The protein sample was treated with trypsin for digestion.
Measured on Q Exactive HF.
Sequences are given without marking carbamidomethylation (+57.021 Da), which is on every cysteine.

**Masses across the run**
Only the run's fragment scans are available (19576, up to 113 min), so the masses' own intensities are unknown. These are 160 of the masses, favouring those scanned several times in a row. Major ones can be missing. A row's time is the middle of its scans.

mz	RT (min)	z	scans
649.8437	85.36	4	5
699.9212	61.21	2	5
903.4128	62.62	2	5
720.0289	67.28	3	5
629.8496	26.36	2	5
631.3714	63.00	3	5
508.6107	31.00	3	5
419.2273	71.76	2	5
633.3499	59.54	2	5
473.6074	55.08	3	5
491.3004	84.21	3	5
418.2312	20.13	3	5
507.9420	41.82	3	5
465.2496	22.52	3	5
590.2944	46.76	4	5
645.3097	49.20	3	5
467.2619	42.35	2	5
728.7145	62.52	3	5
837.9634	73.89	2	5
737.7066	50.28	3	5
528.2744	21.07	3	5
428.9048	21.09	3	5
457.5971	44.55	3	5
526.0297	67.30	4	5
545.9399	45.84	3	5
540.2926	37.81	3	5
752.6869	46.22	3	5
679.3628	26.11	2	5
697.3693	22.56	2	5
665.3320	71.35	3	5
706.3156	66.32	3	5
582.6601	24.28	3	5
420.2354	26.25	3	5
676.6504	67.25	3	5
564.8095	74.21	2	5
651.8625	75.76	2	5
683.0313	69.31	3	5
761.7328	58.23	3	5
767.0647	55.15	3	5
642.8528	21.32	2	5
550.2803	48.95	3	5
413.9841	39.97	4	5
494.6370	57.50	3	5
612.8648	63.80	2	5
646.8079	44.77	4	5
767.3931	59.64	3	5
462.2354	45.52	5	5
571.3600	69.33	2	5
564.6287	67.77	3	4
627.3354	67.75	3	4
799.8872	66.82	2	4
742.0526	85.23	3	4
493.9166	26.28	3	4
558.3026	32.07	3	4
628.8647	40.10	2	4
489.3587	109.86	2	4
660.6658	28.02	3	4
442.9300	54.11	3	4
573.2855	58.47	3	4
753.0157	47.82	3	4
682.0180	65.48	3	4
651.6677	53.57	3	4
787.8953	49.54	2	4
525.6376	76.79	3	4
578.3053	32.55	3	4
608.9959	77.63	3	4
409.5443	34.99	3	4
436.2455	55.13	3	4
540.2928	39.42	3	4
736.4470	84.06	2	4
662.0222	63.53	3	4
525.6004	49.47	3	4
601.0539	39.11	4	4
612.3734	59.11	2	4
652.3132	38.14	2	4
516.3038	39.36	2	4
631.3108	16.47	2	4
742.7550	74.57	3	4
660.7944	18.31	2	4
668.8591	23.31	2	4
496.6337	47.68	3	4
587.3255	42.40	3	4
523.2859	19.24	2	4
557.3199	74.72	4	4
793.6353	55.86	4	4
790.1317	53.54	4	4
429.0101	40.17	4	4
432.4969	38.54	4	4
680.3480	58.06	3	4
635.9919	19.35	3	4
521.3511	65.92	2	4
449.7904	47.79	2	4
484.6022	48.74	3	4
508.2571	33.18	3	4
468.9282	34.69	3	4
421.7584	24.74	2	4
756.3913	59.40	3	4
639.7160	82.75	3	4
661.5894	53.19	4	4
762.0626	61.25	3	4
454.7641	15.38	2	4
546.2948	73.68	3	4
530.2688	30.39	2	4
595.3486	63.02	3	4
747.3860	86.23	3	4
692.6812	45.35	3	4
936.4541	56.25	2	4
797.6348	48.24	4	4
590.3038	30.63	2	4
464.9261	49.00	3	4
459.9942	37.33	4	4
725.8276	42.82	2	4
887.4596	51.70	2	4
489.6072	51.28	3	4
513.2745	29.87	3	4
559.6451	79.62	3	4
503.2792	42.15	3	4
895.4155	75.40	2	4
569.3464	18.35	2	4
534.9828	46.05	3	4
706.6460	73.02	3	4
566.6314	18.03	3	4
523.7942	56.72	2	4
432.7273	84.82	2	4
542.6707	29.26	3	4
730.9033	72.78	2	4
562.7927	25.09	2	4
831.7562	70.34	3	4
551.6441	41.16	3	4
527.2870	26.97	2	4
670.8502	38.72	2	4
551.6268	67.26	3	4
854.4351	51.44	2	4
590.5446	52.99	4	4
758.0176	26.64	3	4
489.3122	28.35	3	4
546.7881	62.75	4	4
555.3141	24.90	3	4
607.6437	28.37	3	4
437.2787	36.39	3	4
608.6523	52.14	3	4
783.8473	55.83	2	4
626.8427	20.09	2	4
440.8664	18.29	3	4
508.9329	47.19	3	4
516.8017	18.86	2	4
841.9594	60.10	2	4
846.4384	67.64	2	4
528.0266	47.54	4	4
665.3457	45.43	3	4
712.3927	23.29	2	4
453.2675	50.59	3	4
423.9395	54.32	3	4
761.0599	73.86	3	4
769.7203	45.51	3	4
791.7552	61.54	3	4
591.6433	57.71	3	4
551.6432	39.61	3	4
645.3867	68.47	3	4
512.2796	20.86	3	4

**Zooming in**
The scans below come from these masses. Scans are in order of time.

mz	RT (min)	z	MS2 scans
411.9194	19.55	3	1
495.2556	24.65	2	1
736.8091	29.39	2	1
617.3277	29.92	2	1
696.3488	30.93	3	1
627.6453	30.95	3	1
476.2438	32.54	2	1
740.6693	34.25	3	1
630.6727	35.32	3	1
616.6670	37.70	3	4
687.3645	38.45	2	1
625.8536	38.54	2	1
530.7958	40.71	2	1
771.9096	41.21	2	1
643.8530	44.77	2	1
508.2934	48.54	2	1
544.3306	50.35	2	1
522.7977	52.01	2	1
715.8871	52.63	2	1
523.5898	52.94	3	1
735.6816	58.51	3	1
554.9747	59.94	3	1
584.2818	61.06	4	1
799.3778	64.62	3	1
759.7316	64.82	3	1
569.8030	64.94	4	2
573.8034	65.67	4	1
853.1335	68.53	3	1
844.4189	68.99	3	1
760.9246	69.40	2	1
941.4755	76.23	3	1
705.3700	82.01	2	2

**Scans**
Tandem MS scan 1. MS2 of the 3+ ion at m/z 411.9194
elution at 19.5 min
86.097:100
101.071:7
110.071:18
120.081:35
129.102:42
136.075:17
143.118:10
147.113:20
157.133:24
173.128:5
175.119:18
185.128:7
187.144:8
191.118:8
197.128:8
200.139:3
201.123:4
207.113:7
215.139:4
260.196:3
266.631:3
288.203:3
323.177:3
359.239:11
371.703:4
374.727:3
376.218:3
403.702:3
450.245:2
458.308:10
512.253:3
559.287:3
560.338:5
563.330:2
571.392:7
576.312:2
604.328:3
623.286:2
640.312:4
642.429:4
Sequence: HKQTPALVALR (90%)
Fragment assignments:
  175.119 y1+
  288.203 y2+
  359.239 y3+
  458.308 y4+
  571.392 y5+
  642.429 y6+
  323.177 b6-H2O++
  157.133 int AL-CO
  185.128 int AL
  86.097 immonium L/I
  101.071 immonium Q
  110.071 immonium H

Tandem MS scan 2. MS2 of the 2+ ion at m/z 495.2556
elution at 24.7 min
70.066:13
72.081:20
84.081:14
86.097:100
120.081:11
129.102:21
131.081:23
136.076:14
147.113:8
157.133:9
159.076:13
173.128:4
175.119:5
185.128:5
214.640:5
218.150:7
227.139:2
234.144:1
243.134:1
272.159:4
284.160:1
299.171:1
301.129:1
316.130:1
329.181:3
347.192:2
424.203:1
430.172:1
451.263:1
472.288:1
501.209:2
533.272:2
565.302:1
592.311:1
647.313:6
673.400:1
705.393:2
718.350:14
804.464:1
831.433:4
Sequence: SAIANWEAK (99%)
Fragment assignments:
  147.113 y1+
  218.150 y2+
  347.192 y3+
  533.272 y4+
  647.313 y5+
  718.350 y6+
  831.433 y7+
  159.076 b2+
  272.159 b3+
  129.102 y1-H2O+
  329.181 y3-H2O+
  131.081 a2+
  157.133 int AI-CO
  185.128 int AI
  299.171 int IAN
  301.129 int NW
  316.130 int WE
  430.172 int NWE
  501.209 int ANWE
  84.081 immonium K-NH3
  86.097 immonium L/I

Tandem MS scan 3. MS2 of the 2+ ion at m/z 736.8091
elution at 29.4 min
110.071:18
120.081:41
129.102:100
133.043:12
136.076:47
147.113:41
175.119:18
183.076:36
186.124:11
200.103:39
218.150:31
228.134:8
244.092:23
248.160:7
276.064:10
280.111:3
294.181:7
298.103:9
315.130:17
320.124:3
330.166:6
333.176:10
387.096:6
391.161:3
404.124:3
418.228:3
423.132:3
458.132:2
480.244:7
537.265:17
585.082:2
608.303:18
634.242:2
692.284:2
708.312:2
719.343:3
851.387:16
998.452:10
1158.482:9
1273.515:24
Sequence: AQDCFNEAGFDAK (99%)
Fragment assignments:
  147.113 y1+
  218.150 y2+
  333.176 y3+
  480.244 y4+
  537.265 y5+
  608.303 y6+
  851.387 y8+
  998.452 y9+
  1158.482 y10+
  1273.515 y11+
  200.103 b2+
  315.130 b3+
  129.102 y1-H2O+
  692.284 y12-H2O++
  183.076 b2-NH3+
  298.103 b3-NH3+
  458.132 b4-NH3+
  244.092 int QD
  276.064 int DC
  320.124 int GFD
  391.161 int FNE
  404.124 int QDC
  423.132 int DCF
  120.081 immonium F
  133.043 immonium C(cam)

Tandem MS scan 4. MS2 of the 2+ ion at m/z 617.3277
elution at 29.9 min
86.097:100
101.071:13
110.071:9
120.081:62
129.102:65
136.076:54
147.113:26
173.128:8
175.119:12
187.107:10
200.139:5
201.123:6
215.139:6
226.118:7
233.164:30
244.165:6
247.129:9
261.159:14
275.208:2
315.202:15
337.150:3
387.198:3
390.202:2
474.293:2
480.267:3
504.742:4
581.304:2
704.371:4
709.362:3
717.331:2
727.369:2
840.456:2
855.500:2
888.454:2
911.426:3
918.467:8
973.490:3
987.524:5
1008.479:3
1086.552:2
Sequence: FLEQQNKVLD (55%)
Fragment assignments:
  247.129 y2+
  474.293 y4+
  973.490 y8+
  261.159 b2+
  390.202 b3+
  888.454 b7+
  987.524 b8+
  233.164 a2+
  86.097 immonium L/I
  101.071 immonium Q
  120.081 immonium F

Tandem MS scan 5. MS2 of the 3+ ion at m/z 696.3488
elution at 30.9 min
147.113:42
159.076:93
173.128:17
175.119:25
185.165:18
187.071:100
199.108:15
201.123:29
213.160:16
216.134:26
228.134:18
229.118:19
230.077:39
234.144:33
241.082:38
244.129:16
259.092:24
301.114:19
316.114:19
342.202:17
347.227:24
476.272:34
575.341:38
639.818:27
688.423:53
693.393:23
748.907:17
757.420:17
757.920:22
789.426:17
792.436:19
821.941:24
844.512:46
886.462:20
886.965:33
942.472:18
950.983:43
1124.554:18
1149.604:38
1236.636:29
Sequence: GEEEEQRQQEGVIVELSK (99%)
Fragment assignments:
  147.113 y1+
  234.144 y2+
  347.227 y3+
  476.272 y4+
  575.341 y5+
  688.423 y6+
  844.512 y8+
  693.393 y12++
  757.420 y13++
  821.941 y14++
  886.462 y15++
  950.983 y16++
  187.071 b2+
  316.114 b3+
  216.134 y2-H2O+
  748.907 y13-NH3++
  942.472 y16-NH3++
  159.076 a2+
  173.128 int LS-CO
  185.165 int VI-CO
  201.123 int LS
  213.160 int VI
  229.118 int VE
  241.082 int EE-H2O
  259.092 int EE
  342.202 int IVE
  757.920 y13++ 13C
  886.965 y15++ 13C

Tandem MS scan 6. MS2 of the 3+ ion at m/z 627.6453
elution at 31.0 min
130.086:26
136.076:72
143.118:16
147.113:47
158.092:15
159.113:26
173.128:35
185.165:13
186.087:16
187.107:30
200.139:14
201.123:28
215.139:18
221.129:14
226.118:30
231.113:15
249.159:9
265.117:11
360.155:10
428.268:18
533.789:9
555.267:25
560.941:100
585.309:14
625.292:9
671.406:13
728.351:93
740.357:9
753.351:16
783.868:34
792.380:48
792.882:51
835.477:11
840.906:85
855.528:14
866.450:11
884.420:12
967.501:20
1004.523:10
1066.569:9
Sequence: LSPQGNDRFIQSESFR (99%)
Fragment assignments:
  625.292 y5+
  753.351 y6+
  585.309 y9++
  728.351 y12++
  792.380 y13++
  840.906 y14++
  560.941 y14+++
  884.420 y15++
  201.123 b2+
  158.092 y1-NH3+
  783.868 y13-NH3++
  173.128 a2+
  792.882 y13++ 13C

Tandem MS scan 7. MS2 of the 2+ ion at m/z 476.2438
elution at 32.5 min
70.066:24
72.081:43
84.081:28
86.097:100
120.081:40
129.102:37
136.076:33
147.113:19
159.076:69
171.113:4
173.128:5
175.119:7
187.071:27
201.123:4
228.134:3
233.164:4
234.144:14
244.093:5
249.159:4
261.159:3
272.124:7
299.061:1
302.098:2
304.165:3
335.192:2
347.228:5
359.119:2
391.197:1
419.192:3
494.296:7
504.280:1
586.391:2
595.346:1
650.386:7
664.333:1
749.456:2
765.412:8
Sequence: DADGVFLSK (95%)
Fragment assignments:
  147.113 y1+
  234.144 y2+
  347.228 y3+
  494.296 y4+
  650.386 y6+
  765.412 y7+
  187.071 b2+
  302.098 b3+
  359.119 b4+
  129.102 y1-H2O+
  159.076 a2+
  173.128 int LS-CO
  201.123 int LS
  233.164 int FL-CO
  244.093 int ADG
  261.159 int FL
  272.124 int DGV
  304.165 int GVF
  419.192 int DGVF
  72.081 immonium V
  84.081 immonium K-NH3
  86.097 immonium L/I
  120.081 immonium F

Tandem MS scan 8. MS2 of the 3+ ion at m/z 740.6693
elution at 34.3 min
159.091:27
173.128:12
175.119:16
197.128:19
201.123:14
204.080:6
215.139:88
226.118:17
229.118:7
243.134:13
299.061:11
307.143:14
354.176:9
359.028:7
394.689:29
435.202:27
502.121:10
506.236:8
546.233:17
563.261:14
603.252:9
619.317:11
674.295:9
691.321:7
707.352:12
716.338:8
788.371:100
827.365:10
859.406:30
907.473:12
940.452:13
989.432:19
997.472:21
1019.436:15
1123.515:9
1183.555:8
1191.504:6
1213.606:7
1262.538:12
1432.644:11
Sequence: EISGYTHGIGWCAPQQGACK (99%)
Fragment assignments:
  307.143 y2+
  435.202 y4+
  563.261 y5+
  691.321 y6+
  859.406 y8+
  1019.436 y9+
  603.252 y10++
  1262.538 y11+
  989.432 y18++
  243.134 b2+
  788.371 b7+
  394.689 b7++
  1432.644 b13+
  546.233 y5-NH3+
  674.295 y6-NH3+
  827.365 b8-H2O+
  940.452 b9-H2O+
  997.472 b10-H2O+
  1183.555 b11-H2O+
  215.139 a2+
  173.128 int IS-CO
  201.123 int IS
  226.118 int PQ
  354.176 int PQQ
  159.091 immonium W

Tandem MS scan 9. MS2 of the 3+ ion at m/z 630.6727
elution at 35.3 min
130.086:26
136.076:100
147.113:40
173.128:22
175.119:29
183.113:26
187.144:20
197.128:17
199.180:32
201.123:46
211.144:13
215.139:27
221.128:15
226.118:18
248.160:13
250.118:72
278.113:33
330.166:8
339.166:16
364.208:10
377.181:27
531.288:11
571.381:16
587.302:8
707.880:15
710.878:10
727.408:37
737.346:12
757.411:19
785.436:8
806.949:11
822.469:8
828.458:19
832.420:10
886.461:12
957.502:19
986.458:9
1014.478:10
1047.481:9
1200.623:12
Sequence: NYVVTLDKQTPVEEVR (90%)
Fragment assignments:
  175.119 y1+
  957.502 y8+
  1200.623 y10+
  707.880 y12++
  757.411 y13++
  806.949 y14++
  278.113 b2+
  377.181 b3+
  531.288 b9++
  250.118 a2+
  173.128 int VT-CO
  183.113 int VT-H2O
  187.144 int TL-CO
  197.128 int PV
  201.123 int VT
  215.139 int TL
  330.166 int TLD
  136.076 immonium Y

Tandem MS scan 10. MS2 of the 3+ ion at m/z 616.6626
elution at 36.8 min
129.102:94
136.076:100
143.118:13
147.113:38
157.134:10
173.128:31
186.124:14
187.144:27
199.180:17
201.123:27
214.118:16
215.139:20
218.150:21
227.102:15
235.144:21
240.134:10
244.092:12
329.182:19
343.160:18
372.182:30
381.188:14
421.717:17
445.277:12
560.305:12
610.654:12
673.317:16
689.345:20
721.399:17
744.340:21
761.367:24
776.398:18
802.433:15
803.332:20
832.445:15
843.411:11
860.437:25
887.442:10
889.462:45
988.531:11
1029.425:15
Sequence: QTNRFNVVSLEDVQAK (90%)
Fragment assignments:
  147.113 y1+
  218.150 y2+
  445.277 y4+
  560.305 y5+
  689.345 y6+
  802.433 y7+
  889.462 y8+
  988.531 y9+
  761.367 b6+
  381.188 b6++
  860.437 b7+
  129.102 y1-H2O+
  201.123 y2-NH3+
  329.182 y3-NH3+
  744.340 b6-NH3+
  372.182 b6-H2O++
  843.411 b7-NH3+
  421.717 b7-H2O++
  832.445 a7+
  610.654 prec-H2O+++
  186.124 int NV-CO
  214.118 int NV
  343.160 int DVQ

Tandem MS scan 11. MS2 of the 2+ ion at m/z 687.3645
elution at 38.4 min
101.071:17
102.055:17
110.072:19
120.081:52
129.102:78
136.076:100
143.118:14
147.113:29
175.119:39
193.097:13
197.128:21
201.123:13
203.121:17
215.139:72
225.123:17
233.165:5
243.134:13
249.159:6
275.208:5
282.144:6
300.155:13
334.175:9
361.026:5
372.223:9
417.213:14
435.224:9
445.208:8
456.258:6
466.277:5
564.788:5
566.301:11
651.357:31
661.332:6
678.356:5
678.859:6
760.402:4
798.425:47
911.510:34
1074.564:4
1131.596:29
Sequence: EIGYLFGQYRK (99%)
Fragment assignments:
  147.113 y1+
  466.277 y3+
  651.357 y5+
  798.425 y6+
  911.510 y7+
  456.258 y7++
  1074.564 y8+
  1131.596 y9+
  566.301 y9++
  243.134 b2+
  300.155 b3+
  129.102 y1-H2O+
  225.123 b2-H2O+
  282.144 b3-H2O+
  445.208 b4-H2O+
  102.055 a1+
  215.139 a2+
  678.356 prec-H2O++
  334.175 int IGY
  101.071 immonium Q
  120.081 immonium F
  136.076 immonium Y
  678.859 prec-H2O++ 13C

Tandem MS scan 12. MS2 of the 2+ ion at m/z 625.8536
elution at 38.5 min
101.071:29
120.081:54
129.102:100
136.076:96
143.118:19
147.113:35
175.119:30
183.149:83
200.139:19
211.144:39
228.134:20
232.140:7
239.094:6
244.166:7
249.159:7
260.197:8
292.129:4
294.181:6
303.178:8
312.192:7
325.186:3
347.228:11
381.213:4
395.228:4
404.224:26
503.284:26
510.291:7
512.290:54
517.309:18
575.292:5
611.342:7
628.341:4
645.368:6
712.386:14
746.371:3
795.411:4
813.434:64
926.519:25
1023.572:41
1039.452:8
Sequence: AGVPLTTTYSLK (99%)
Fragment assignments:
  147.113 y1+
  260.197 y2+
  347.228 y3+
  510.291 y4+
  611.342 y5+
  712.386 y6+
  813.434 y7+
  926.519 y8+
  1023.572 y9+
  512.290 y9++
  228.134 b3+
  325.186 b4+
  129.102 y1-H2O+
  503.284 y9-H2O++
  101.071 a2+
  200.139 a3+
  183.149 int PL-CO
  211.144 int PL
  294.181 int PLT-H2O
  312.192 int PLT
  136.076 immonium Y
Likely interfering peptide: SKAEAESLYQSKYEELQITAGR (4+), giving y1+ 175.119, y2+ 232.140, y3+ 303.178, y4+ 404.224, y5+ 517.309, y6+ 645.368

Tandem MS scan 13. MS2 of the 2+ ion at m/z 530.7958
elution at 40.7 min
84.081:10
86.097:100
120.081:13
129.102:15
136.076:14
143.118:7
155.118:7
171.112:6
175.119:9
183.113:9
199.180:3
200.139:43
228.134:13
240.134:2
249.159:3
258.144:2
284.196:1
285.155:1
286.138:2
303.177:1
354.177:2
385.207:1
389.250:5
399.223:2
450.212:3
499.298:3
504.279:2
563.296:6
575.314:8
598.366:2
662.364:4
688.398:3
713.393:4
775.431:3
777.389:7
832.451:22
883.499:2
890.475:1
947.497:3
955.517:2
Sequence: LGLDVIM(ox)QR (99%)
Fragment assignments:
  175.119 y1+
  303.177 y2+
  450.212 y3+
  563.296 y4+
  662.364 y5+
  777.389 y6+
  890.475 y7+
  947.497 y8+
  171.112 b2+
  284.196 b3+
  399.223 b4+
  499.298 y4-CH4SO+
  598.366 y5-CH4SO+
  713.393 y6-CH4SO+
  883.499 y8-CH4SO+
  143.118 a2+
  286.138 int GLD
  385.207 int GLDV
  86.097 immonium L/I

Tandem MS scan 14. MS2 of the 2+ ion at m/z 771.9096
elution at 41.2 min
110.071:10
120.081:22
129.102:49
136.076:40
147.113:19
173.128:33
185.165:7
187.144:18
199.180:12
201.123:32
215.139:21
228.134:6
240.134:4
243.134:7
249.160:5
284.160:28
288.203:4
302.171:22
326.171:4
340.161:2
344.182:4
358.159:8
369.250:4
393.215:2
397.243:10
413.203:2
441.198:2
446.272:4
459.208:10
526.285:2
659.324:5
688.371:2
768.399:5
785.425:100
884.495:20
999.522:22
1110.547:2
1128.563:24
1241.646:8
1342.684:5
Sequence: SLTLEDVPNQGTIR (99%)
Fragment assignments:
  288.203 y2+
  446.272 y4+
  688.371 y6+
  785.425 y7+
  393.215 y7++
  884.495 y8+
  999.522 y9+
  1128.563 y10+
  1241.646 y11+
  1342.684 y12+
  201.123 b2+
  302.171 b3+
  659.324 b6+
  768.399 y7-NH3+
  1110.547 y10-H2O+
  284.160 b3-H2O+
  397.243 b4-H2O+
  526.285 b5-H2O+
  173.128 a2+
  187.144 int LT-CO
  215.139 int LT
  243.134 int LE
  326.171 int TLE-H2O
  340.161 int PNQ
  344.182 int TLE
  358.159 int LED
  441.198 int EDVP
  459.208 int TLED

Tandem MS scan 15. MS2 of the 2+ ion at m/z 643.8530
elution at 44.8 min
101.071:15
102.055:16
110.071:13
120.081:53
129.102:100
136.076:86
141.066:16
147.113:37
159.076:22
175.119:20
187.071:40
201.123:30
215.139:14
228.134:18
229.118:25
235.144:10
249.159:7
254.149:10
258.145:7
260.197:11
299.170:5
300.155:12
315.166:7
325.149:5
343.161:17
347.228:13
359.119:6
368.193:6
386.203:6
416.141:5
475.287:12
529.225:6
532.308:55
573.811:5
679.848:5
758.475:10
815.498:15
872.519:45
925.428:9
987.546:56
Sequence: ADIDGGLIGGASLK (99%)
Fragment assignments:
  147.113 y1+
  260.197 y2+
  347.228 y3+
  475.287 y5+
  532.308 y6+
  758.475 y8+
  815.498 y9+
  872.519 y10+
  987.546 y11+
  187.071 b2+
  300.155 b3+
  529.225 b6+
  129.102 y1-H2O+
  159.076 a2+
  228.134 int GGL
  299.170 int IGGA
  343.161 int IDGG

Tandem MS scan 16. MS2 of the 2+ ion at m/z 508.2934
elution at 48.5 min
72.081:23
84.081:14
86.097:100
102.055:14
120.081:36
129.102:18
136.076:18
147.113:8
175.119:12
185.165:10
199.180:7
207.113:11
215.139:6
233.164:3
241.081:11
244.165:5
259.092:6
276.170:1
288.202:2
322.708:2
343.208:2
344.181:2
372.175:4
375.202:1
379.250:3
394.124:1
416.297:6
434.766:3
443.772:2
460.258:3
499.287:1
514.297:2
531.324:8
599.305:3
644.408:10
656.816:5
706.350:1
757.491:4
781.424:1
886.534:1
Sequence: EELLDKIR (50%); alternatively EELIDKIR (50%)
Fragment assignments for the first candidate:
  175.119 y1+
  288.202 y2+
  416.297 y3+
  531.324 y4+
  644.408 y5+
  322.708 y5++
  757.491 y6+
  379.250 y6++
  886.534 y7+
  443.772 y7++
  259.092 b2+
  372.175 b3+
  514.297 y4-NH3+
  434.766 y7-H2O++
  241.081 b2-H2O+
  102.055 a1+
  344.181 a3+
  499.287 prec-H2O++
  84.081 immonium K-NH3
  86.097 immonium L/I

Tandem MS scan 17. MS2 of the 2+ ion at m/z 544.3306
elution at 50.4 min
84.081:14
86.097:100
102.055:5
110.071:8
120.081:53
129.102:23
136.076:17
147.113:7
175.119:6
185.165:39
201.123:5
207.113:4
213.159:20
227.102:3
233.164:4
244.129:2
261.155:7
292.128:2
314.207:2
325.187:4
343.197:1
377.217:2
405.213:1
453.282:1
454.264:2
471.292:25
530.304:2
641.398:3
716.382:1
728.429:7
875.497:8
Sequence: VLFSGIPLNK (99%)
Fragment assignments:
  147.113 y1+
  261.155 y2+
  471.292 y4+
  641.398 y6+
  728.429 y7+
  875.497 y8+
  213.159 b2+
  129.102 y1-H2O+
  244.129 y2-NH3+
  453.282 y4-H2O+
  454.264 y4-NH3+
  185.165 a2+
  292.128 int FSG
  325.187 int PLN
  405.213 int LFSG
  84.081 immonium K-NH3
  86.097 immonium L/I
  120.081 immonium F

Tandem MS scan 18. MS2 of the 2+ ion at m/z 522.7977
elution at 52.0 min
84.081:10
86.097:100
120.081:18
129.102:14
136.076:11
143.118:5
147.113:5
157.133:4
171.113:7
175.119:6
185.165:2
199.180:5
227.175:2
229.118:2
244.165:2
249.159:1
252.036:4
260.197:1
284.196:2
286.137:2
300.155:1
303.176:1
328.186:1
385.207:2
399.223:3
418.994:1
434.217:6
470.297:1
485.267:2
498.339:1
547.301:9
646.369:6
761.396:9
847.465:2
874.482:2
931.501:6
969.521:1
Against scan 13, this peptide measures about 16.00 Da lighter. Recurring here: scan 13's b2+, b3+, b4+, y1+ and y2+. Shifted by that mass: that scan's y3+ to 434.217, y4+ to 547.301, y5+ to 646.369, y6+ to 761.396, y7+ to 874.482.
Sequence: LGLDVIMQR (99%)
Fragment assignments:
  175.119 y1+
  303.176 y2+
  434.217 y3+
  547.301 y4+
  646.369 y5+
  761.396 y6+
  874.482 y7+
  931.501 y8+
  171.113 b2+
  284.196 b3+
  399.223 b4+
  143.118 a2+
  229.118 int LD
  286.137 int GLD
  328.186 int LDV
  385.207 int GLDV
  86.097 immonium L/I

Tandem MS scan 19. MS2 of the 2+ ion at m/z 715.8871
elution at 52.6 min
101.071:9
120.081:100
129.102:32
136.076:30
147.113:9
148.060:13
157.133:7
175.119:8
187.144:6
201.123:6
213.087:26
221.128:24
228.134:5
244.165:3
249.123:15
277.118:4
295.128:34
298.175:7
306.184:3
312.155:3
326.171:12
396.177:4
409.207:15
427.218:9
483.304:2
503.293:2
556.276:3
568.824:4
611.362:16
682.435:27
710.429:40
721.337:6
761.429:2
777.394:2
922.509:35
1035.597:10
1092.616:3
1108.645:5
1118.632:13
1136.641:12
Sequence: IRNVQVPDITFE (99%)
Fragment assignments:
  148.060 y1+
  295.128 y2+
  396.177 y3+
  721.337 y6+
  483.304 b4+
  611.362 b5+
  710.429 b6+
  922.509 b8+
  1035.597 b9+
  1136.641 b10+
  568.824 b10++
  277.118 y2-H2O+
  1118.632 b10-H2O+
  682.435 a6+
  1108.645 a10+
  213.087 int PD
  221.128 int TF-CO
  228.134 int VQ
  249.123 int TF
  312.155 int VPD
  326.171 int PDI
  427.218 int PDIT
  101.071 immonium Q
  120.081 immonium F

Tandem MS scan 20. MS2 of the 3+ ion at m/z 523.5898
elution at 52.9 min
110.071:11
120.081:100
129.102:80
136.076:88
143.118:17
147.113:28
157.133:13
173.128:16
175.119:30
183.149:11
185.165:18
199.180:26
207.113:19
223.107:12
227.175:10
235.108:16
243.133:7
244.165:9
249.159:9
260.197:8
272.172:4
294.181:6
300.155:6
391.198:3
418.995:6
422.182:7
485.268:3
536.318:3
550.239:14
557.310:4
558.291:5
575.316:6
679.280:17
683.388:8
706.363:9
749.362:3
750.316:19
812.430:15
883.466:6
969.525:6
Sequence: no reliable match

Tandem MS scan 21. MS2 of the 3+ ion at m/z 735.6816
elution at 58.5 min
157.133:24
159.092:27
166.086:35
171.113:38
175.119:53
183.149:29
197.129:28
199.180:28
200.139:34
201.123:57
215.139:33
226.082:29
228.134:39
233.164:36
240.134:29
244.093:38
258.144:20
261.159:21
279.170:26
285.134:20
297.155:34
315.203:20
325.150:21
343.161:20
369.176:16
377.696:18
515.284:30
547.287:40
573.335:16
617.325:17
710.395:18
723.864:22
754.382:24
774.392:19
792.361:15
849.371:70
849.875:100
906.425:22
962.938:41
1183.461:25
Sequence: no peptide assigned

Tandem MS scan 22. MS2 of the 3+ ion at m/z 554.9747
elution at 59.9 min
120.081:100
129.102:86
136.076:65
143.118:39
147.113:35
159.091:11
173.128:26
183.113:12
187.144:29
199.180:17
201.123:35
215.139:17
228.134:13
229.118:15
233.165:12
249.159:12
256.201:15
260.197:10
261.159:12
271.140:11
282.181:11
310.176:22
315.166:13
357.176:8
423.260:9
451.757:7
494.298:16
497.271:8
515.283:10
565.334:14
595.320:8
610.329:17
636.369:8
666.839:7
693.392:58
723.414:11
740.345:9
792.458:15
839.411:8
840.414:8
Sequence: DRGLPALVVYDDLSK with an M+2 precursor (80%)
Fragment assignments:
  147.113 y1+
  740.345 y6+
  839.411 y7+
  610.329 b6+
  723.414 b7+
  129.102 y1-H2O+
  136.076 immonium Y
  840.414 y7+ 13C

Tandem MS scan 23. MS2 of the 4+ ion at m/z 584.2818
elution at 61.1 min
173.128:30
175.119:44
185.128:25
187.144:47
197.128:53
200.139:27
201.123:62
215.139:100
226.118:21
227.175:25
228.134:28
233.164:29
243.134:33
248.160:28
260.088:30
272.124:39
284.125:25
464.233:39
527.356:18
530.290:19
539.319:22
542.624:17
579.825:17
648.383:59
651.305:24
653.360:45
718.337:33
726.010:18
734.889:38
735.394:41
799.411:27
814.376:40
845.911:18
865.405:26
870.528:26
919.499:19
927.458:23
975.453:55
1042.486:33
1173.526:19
Sequence: AAELSGDFKELMDLCDKYTK (90%)
Fragment assignments:
  248.160 y2+
  539.319 y4+
  814.376 y6+
  927.458 y7+
  464.233 y7++
  1042.486 y8+
  1173.526 y9+
  845.911 y13++
  975.453 y16++
  272.124 b3+
  260.088 int SGD

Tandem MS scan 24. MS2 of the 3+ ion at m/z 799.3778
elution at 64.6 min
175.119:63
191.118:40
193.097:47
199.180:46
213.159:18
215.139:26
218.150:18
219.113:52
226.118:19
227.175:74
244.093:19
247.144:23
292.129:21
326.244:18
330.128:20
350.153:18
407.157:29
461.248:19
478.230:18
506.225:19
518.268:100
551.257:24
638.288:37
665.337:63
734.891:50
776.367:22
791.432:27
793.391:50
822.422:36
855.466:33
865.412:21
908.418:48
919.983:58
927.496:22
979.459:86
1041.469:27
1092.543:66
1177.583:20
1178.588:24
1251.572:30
Sequence: FAMAWWHTLGGASADQFGGQTR with an M+1 precursor (90%)
Fragment assignments:
  175.119 y1+
  461.248 y4+
  518.268 y5+
  665.337 y6+
  793.391 y7+
  908.418 y8+
  979.459 y9+
  1251.572 y13+
  219.113 b2+
  350.153 b3+
  776.367 y7-NH3+
  191.118 a2+
  215.139 int TL
  244.093 int DQ

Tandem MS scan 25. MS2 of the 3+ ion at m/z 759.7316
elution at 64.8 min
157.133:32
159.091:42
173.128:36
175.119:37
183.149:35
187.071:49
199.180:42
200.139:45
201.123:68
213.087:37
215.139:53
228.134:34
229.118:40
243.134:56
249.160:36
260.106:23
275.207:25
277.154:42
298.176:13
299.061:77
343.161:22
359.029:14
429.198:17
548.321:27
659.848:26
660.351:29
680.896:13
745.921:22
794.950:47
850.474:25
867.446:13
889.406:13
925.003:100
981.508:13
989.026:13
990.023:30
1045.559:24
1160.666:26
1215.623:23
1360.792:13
Sequence: ADLEMQVESLKEELICLKK with an M+1 precursor (80%); alternatively ADLEMQ(deam)VESLKEELICLKK (10%)
Fragment assignments for the first candidate:
  275.207 y2+
  548.321 y4+
  1160.666 y9+
  1360.792 y11+
  680.896 y11++
  794.950 y13++
  989.026 y16++
  1045.559 y17++
  187.071 b2+
  429.198 b4+
  850.474 y14-NH3++

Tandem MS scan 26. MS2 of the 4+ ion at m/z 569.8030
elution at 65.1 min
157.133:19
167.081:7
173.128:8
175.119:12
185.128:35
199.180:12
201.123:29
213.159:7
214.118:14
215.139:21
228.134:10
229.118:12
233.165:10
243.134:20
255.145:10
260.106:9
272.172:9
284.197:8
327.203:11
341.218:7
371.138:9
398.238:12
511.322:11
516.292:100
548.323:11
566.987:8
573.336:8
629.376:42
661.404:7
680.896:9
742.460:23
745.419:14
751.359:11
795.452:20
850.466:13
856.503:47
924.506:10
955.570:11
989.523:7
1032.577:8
Sequence: ADLEMQVESLKEELICLKK (90%)
Fragment assignments:
  548.323 y4+
  661.404 y5+
  1032.577 y8+
  680.896 y11++
  745.419 y12++
  924.506 y15++
  850.466 y14-NH3++

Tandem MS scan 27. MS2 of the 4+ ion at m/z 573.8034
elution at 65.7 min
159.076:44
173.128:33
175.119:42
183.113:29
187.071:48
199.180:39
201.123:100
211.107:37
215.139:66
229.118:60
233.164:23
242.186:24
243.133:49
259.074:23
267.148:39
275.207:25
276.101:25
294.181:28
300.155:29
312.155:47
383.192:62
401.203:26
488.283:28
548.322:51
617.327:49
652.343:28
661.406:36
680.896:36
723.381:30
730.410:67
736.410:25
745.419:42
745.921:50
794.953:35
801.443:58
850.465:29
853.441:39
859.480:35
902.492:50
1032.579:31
Against scan 26, the neutral mass is about 16.00 Da heavier. The peaks in common include that scan's y4+, y5+, y8+, y11++ and y12++.
Sequence: ADLEM(ox)QVESLKEELICLKK (99%)
Fragment assignments:
  275.207 y2+
  548.322 y4+
  661.406 y5+
  1032.579 y8+
  680.896 y11++
  745.419 y12++
  794.953 y13++
  187.071 b2+
  300.155 b3+
  736.410 y12-H2O++
  850.465 y14-NH3++
  159.076 a2+
  745.921 y12++ 13C

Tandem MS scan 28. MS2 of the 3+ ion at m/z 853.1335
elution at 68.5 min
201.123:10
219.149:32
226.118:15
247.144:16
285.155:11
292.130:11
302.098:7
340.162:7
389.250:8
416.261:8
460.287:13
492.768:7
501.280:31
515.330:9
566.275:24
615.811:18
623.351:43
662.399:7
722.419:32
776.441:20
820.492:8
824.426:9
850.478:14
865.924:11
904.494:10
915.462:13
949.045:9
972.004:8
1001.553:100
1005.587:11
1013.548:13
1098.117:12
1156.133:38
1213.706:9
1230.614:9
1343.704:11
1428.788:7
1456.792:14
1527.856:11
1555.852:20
Sequence: VFDGELQEGRVLIVPQNFVVAAR with an M+1 precursor (80%)
Fragment assignments:
  416.261 y4+
  515.330 y5+
  662.399 y6+
  776.441 y7+
  904.494 y8+
  1001.553 y9+
  501.280 y9++
  1213.706 y11+
  1098.117 y20++
  247.144 b2+
  566.275 b10++
  1230.614 b11+
  615.811 b11++
  1343.704 b12+
  1456.792 b13+
  1555.852 b14+
  1156.133 b21++
  492.768 y9-NH3++
  219.149 a2+
  1428.788 a13+
  1527.856 a14+
  226.118 int PQ
  302.098 int DGE
  340.162 int PQN

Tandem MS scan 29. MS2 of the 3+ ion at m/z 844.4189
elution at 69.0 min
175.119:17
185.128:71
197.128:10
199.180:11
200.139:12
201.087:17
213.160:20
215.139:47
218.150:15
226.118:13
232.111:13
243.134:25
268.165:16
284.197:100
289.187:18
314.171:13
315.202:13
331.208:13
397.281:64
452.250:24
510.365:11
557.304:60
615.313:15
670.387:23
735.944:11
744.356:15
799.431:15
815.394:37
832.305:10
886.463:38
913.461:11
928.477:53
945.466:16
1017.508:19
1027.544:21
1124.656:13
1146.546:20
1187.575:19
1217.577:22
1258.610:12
Sequence: AIVIIGGDDSNTNACVLAEYYAAK with an M+3 precursor (85%); alternatively AIVIIGGDDSN(deam)TNACVLAEYYAAK with an M+2 precursor (5%); alternatively AIVIIGGDDSNTN(deam)ACVLAEYYAAK with an M+2 precursor (5%)
Fragment assignments for the first candidate:
  218.150 y2+
  289.187 y3+
  452.250 y4+
  615.313 y5+
  744.356 y6+
  815.394 y7+
  928.477 y8+
  1027.544 y9+
  1187.575 y10+
  1258.610 y11+
  185.128 b2+
  284.197 b3+
  397.281 b4+
  510.365 b5+
  200.139 y2-H2O+
  201.087 int AE
  213.160 int IV
  314.171 int LAE

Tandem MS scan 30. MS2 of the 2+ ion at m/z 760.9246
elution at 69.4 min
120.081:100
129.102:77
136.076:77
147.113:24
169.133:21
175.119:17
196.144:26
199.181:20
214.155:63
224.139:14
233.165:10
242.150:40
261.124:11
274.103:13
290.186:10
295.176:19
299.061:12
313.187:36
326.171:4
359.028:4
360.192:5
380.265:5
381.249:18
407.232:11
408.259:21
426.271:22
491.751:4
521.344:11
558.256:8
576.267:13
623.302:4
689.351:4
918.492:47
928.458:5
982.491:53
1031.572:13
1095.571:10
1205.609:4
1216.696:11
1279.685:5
Sequence: QIALLPYVTDLM(ox)K (99%)
Fragment assignments:
  147.113 y1+
  407.232 y3+
  623.302 y5+
  982.491 y8+
  491.751 y8++
  1095.571 y9+
  1279.685 y11+
  242.150 b2+
  313.187 b3+
  426.271 b4+
  129.102 y1-H2O+
  918.492 y8-CH4SO+
  1031.572 y9-CH4SO+
  224.139 b2-H2O+
  295.176 b3-H2O+
  408.259 b4-H2O+
  521.344 b5-H2O+
  214.155 a2+
  261.124 int PY
  360.192 int PYV
  576.267 int PYVTD
  689.351 int PYVTDL
  136.076 immonium Y

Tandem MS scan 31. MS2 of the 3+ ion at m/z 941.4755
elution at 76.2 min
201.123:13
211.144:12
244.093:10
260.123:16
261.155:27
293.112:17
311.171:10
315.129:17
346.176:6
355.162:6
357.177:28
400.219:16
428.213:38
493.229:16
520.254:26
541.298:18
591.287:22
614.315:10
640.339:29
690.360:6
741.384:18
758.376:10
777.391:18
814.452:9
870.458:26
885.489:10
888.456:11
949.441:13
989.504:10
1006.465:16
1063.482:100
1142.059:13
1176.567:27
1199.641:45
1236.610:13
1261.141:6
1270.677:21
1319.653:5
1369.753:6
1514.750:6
Sequence: AIGEAIAEATKN(deam)GAFSLIGGGDSVACVNK with an M+1 precursor (90%)
Fragment assignments:
  261.155 y2+
  520.254 y4+
  591.287 y5+
  690.360 y6+
  777.391 y7+
  949.441 y9+
  1006.465 y10+
  1063.482 y11+
  1176.567 y12+
  614.315 b13++
  1514.750 b16-H2O+
  758.376 b16-NH3++
  244.093 int N(deam)GA

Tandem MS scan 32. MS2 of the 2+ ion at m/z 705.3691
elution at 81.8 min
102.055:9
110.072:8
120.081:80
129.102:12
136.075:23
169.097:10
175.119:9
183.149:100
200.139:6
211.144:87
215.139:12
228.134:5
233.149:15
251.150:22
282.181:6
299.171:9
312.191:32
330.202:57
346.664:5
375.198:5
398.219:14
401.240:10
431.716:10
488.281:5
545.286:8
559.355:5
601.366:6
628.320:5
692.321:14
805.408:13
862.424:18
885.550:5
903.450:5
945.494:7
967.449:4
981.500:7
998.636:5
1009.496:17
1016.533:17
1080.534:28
Sequence: LHFFM(ox)IGFAPLT (99%)
Fragment assignments:
  233.149 y2+
  330.202 y3+
  401.240 y4+
  251.150 b2+
  398.219 b3+
  545.286 b4+
  692.321 b5+
  805.408 b6+
  862.424 b7+
  431.716 b7++
  1009.496 b8+
  1080.534 b9+
  102.055 y1-H2O+
  215.139 y2-H2O+
  312.191 y3-H2O+
  628.320 b5-CH4SO+
  945.494 b8-CH4SO+
  1016.533 b9-CH4SO+
  981.500 a8+
  169.097 int AP
  183.149 int PL-CO
  211.144 int PL
  282.181 int APL
  110.072 immonium H
  120.081 immonium F

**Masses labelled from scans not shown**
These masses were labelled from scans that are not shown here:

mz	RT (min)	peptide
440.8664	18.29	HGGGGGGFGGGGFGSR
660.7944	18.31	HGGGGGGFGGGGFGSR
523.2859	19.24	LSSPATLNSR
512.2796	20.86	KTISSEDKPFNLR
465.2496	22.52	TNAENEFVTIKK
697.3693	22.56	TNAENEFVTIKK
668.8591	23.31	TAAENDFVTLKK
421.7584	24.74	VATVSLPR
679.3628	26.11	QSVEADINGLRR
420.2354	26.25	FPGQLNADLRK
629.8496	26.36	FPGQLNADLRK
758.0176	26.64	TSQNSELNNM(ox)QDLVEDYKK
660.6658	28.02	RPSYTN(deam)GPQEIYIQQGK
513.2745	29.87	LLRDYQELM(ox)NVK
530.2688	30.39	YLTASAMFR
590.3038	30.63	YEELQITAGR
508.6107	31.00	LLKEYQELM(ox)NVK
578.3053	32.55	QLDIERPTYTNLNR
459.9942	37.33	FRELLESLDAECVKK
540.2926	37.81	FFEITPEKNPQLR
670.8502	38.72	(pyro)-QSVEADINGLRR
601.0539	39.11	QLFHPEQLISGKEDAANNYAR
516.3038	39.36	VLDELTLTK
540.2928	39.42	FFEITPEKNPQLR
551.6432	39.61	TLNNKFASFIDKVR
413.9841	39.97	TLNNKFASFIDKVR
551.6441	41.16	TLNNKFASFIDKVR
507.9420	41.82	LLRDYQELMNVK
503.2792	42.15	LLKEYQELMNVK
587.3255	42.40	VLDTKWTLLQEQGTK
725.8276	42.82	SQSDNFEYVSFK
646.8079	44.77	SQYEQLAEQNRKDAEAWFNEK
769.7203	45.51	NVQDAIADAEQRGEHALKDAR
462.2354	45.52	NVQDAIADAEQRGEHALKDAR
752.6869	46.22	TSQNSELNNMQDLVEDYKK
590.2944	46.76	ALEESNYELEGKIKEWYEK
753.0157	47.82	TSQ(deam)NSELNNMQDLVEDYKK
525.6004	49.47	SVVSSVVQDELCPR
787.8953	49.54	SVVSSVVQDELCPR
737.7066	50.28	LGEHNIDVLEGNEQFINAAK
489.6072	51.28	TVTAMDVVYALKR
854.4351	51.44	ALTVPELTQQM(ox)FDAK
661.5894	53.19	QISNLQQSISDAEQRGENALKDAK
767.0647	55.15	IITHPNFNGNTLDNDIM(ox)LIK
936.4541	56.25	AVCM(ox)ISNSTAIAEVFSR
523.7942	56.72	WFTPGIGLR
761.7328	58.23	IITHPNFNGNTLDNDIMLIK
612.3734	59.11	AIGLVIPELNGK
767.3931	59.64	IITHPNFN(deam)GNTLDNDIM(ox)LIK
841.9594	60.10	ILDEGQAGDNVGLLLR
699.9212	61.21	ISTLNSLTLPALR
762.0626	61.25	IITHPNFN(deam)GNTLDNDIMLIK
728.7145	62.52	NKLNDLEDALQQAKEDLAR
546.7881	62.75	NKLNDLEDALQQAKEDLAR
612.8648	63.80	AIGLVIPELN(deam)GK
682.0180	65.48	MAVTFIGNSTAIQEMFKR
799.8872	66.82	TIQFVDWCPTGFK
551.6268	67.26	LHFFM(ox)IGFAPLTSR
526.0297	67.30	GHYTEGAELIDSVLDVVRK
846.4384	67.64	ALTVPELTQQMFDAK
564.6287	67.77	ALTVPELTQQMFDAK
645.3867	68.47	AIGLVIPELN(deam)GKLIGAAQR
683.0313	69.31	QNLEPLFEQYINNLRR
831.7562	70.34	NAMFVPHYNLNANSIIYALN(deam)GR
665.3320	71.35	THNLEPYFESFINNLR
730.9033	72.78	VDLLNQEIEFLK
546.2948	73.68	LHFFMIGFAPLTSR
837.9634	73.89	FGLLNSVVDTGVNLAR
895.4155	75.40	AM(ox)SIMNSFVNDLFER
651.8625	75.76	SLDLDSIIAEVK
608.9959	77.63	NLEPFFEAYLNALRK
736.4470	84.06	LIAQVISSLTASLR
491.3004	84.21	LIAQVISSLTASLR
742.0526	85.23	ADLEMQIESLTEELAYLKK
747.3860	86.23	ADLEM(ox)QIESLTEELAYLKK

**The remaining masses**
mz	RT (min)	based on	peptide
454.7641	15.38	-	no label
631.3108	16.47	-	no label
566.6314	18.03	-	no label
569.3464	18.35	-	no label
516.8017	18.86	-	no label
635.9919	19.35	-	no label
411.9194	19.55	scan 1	HKQTPALVALR
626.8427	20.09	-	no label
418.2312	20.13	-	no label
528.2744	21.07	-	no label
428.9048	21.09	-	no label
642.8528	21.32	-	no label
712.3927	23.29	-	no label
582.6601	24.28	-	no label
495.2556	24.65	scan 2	SAIANWEAK
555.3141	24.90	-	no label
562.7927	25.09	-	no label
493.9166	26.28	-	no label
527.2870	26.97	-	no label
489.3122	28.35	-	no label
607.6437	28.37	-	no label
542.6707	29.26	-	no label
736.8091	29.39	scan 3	AQDCFNEAGFDAK
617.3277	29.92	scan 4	FLEQQNKVLD (uncertain)
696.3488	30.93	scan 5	GEEEEQRQQEGVIVELSK
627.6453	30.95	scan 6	LSPQGNDRFIQSESFR
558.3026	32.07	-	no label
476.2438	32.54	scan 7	DADGVFLSK
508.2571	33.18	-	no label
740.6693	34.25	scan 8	EISGYTHGIGWCAPQQGACK
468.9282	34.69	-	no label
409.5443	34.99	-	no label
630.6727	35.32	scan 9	NYVVTLDKQTPVEEVR
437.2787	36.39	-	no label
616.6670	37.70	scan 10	QTNRFNVVSLEDVQAK
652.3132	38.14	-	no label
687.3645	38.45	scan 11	EIGYLFGQYRK
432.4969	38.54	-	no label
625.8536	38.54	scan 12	AGVPLTTTYSLK
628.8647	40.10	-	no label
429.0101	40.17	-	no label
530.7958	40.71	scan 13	LGLDVIM(ox)QR
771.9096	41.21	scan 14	SLTLEDVPNQGTIR
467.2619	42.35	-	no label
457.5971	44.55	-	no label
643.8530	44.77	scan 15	ADIDGGLIGGASLK
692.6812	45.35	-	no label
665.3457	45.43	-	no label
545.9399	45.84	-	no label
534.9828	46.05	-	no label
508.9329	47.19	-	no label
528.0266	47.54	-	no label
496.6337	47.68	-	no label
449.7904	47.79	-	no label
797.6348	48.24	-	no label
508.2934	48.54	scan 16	EELLDKIR (I or L uncertain)
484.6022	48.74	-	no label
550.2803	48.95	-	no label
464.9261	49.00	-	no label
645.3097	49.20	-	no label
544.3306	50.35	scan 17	VLFSGIPLNK
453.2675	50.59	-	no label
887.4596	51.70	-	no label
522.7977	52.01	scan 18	LGLDVIMQR
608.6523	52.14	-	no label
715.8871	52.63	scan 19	IRNVQVPDITFE
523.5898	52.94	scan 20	no label
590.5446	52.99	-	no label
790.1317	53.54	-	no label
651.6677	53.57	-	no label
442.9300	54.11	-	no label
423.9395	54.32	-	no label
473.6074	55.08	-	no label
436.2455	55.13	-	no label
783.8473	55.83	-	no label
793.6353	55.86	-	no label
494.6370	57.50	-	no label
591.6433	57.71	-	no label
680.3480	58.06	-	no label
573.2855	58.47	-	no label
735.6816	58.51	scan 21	no label
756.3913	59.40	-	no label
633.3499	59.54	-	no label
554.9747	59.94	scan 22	DRGLPALVVYDDLSK with an M+2 precursor (uncertain)
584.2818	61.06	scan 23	AAELSGDFKELMDLCDKYTK
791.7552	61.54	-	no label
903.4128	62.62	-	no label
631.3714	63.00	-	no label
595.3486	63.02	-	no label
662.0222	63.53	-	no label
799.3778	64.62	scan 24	FAMAWWHTLGGASADQFGGQTR with an M+1 precursor
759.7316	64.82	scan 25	ADLEMQVESLKEELICLKK with an M+1 precursor (uncertain)
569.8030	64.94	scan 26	ADLEMQVESLKEELICLKK
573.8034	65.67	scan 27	ADLEM(ox)QVESLKEELICLKK
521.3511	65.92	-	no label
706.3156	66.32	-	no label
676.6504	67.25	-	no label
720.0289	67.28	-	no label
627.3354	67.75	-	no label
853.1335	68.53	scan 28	VFDGELQEGRVLIVPQNFVVAAR with an M+1 precursor (uncertain)
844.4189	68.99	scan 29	AIVIIGGDDSNTNACVLAEYYAAK with an M+3 precursor
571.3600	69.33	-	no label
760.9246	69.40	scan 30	QIALLPYVTDLM(ox)K
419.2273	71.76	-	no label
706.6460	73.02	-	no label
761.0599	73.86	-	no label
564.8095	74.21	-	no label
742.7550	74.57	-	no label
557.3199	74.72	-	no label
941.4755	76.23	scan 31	AIGEAIAEATKN(deam)GAFSLIGGGDSVACVNK with an M+1 precursor
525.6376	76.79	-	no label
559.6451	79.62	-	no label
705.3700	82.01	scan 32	LHFFM(ox)IGFAPLT
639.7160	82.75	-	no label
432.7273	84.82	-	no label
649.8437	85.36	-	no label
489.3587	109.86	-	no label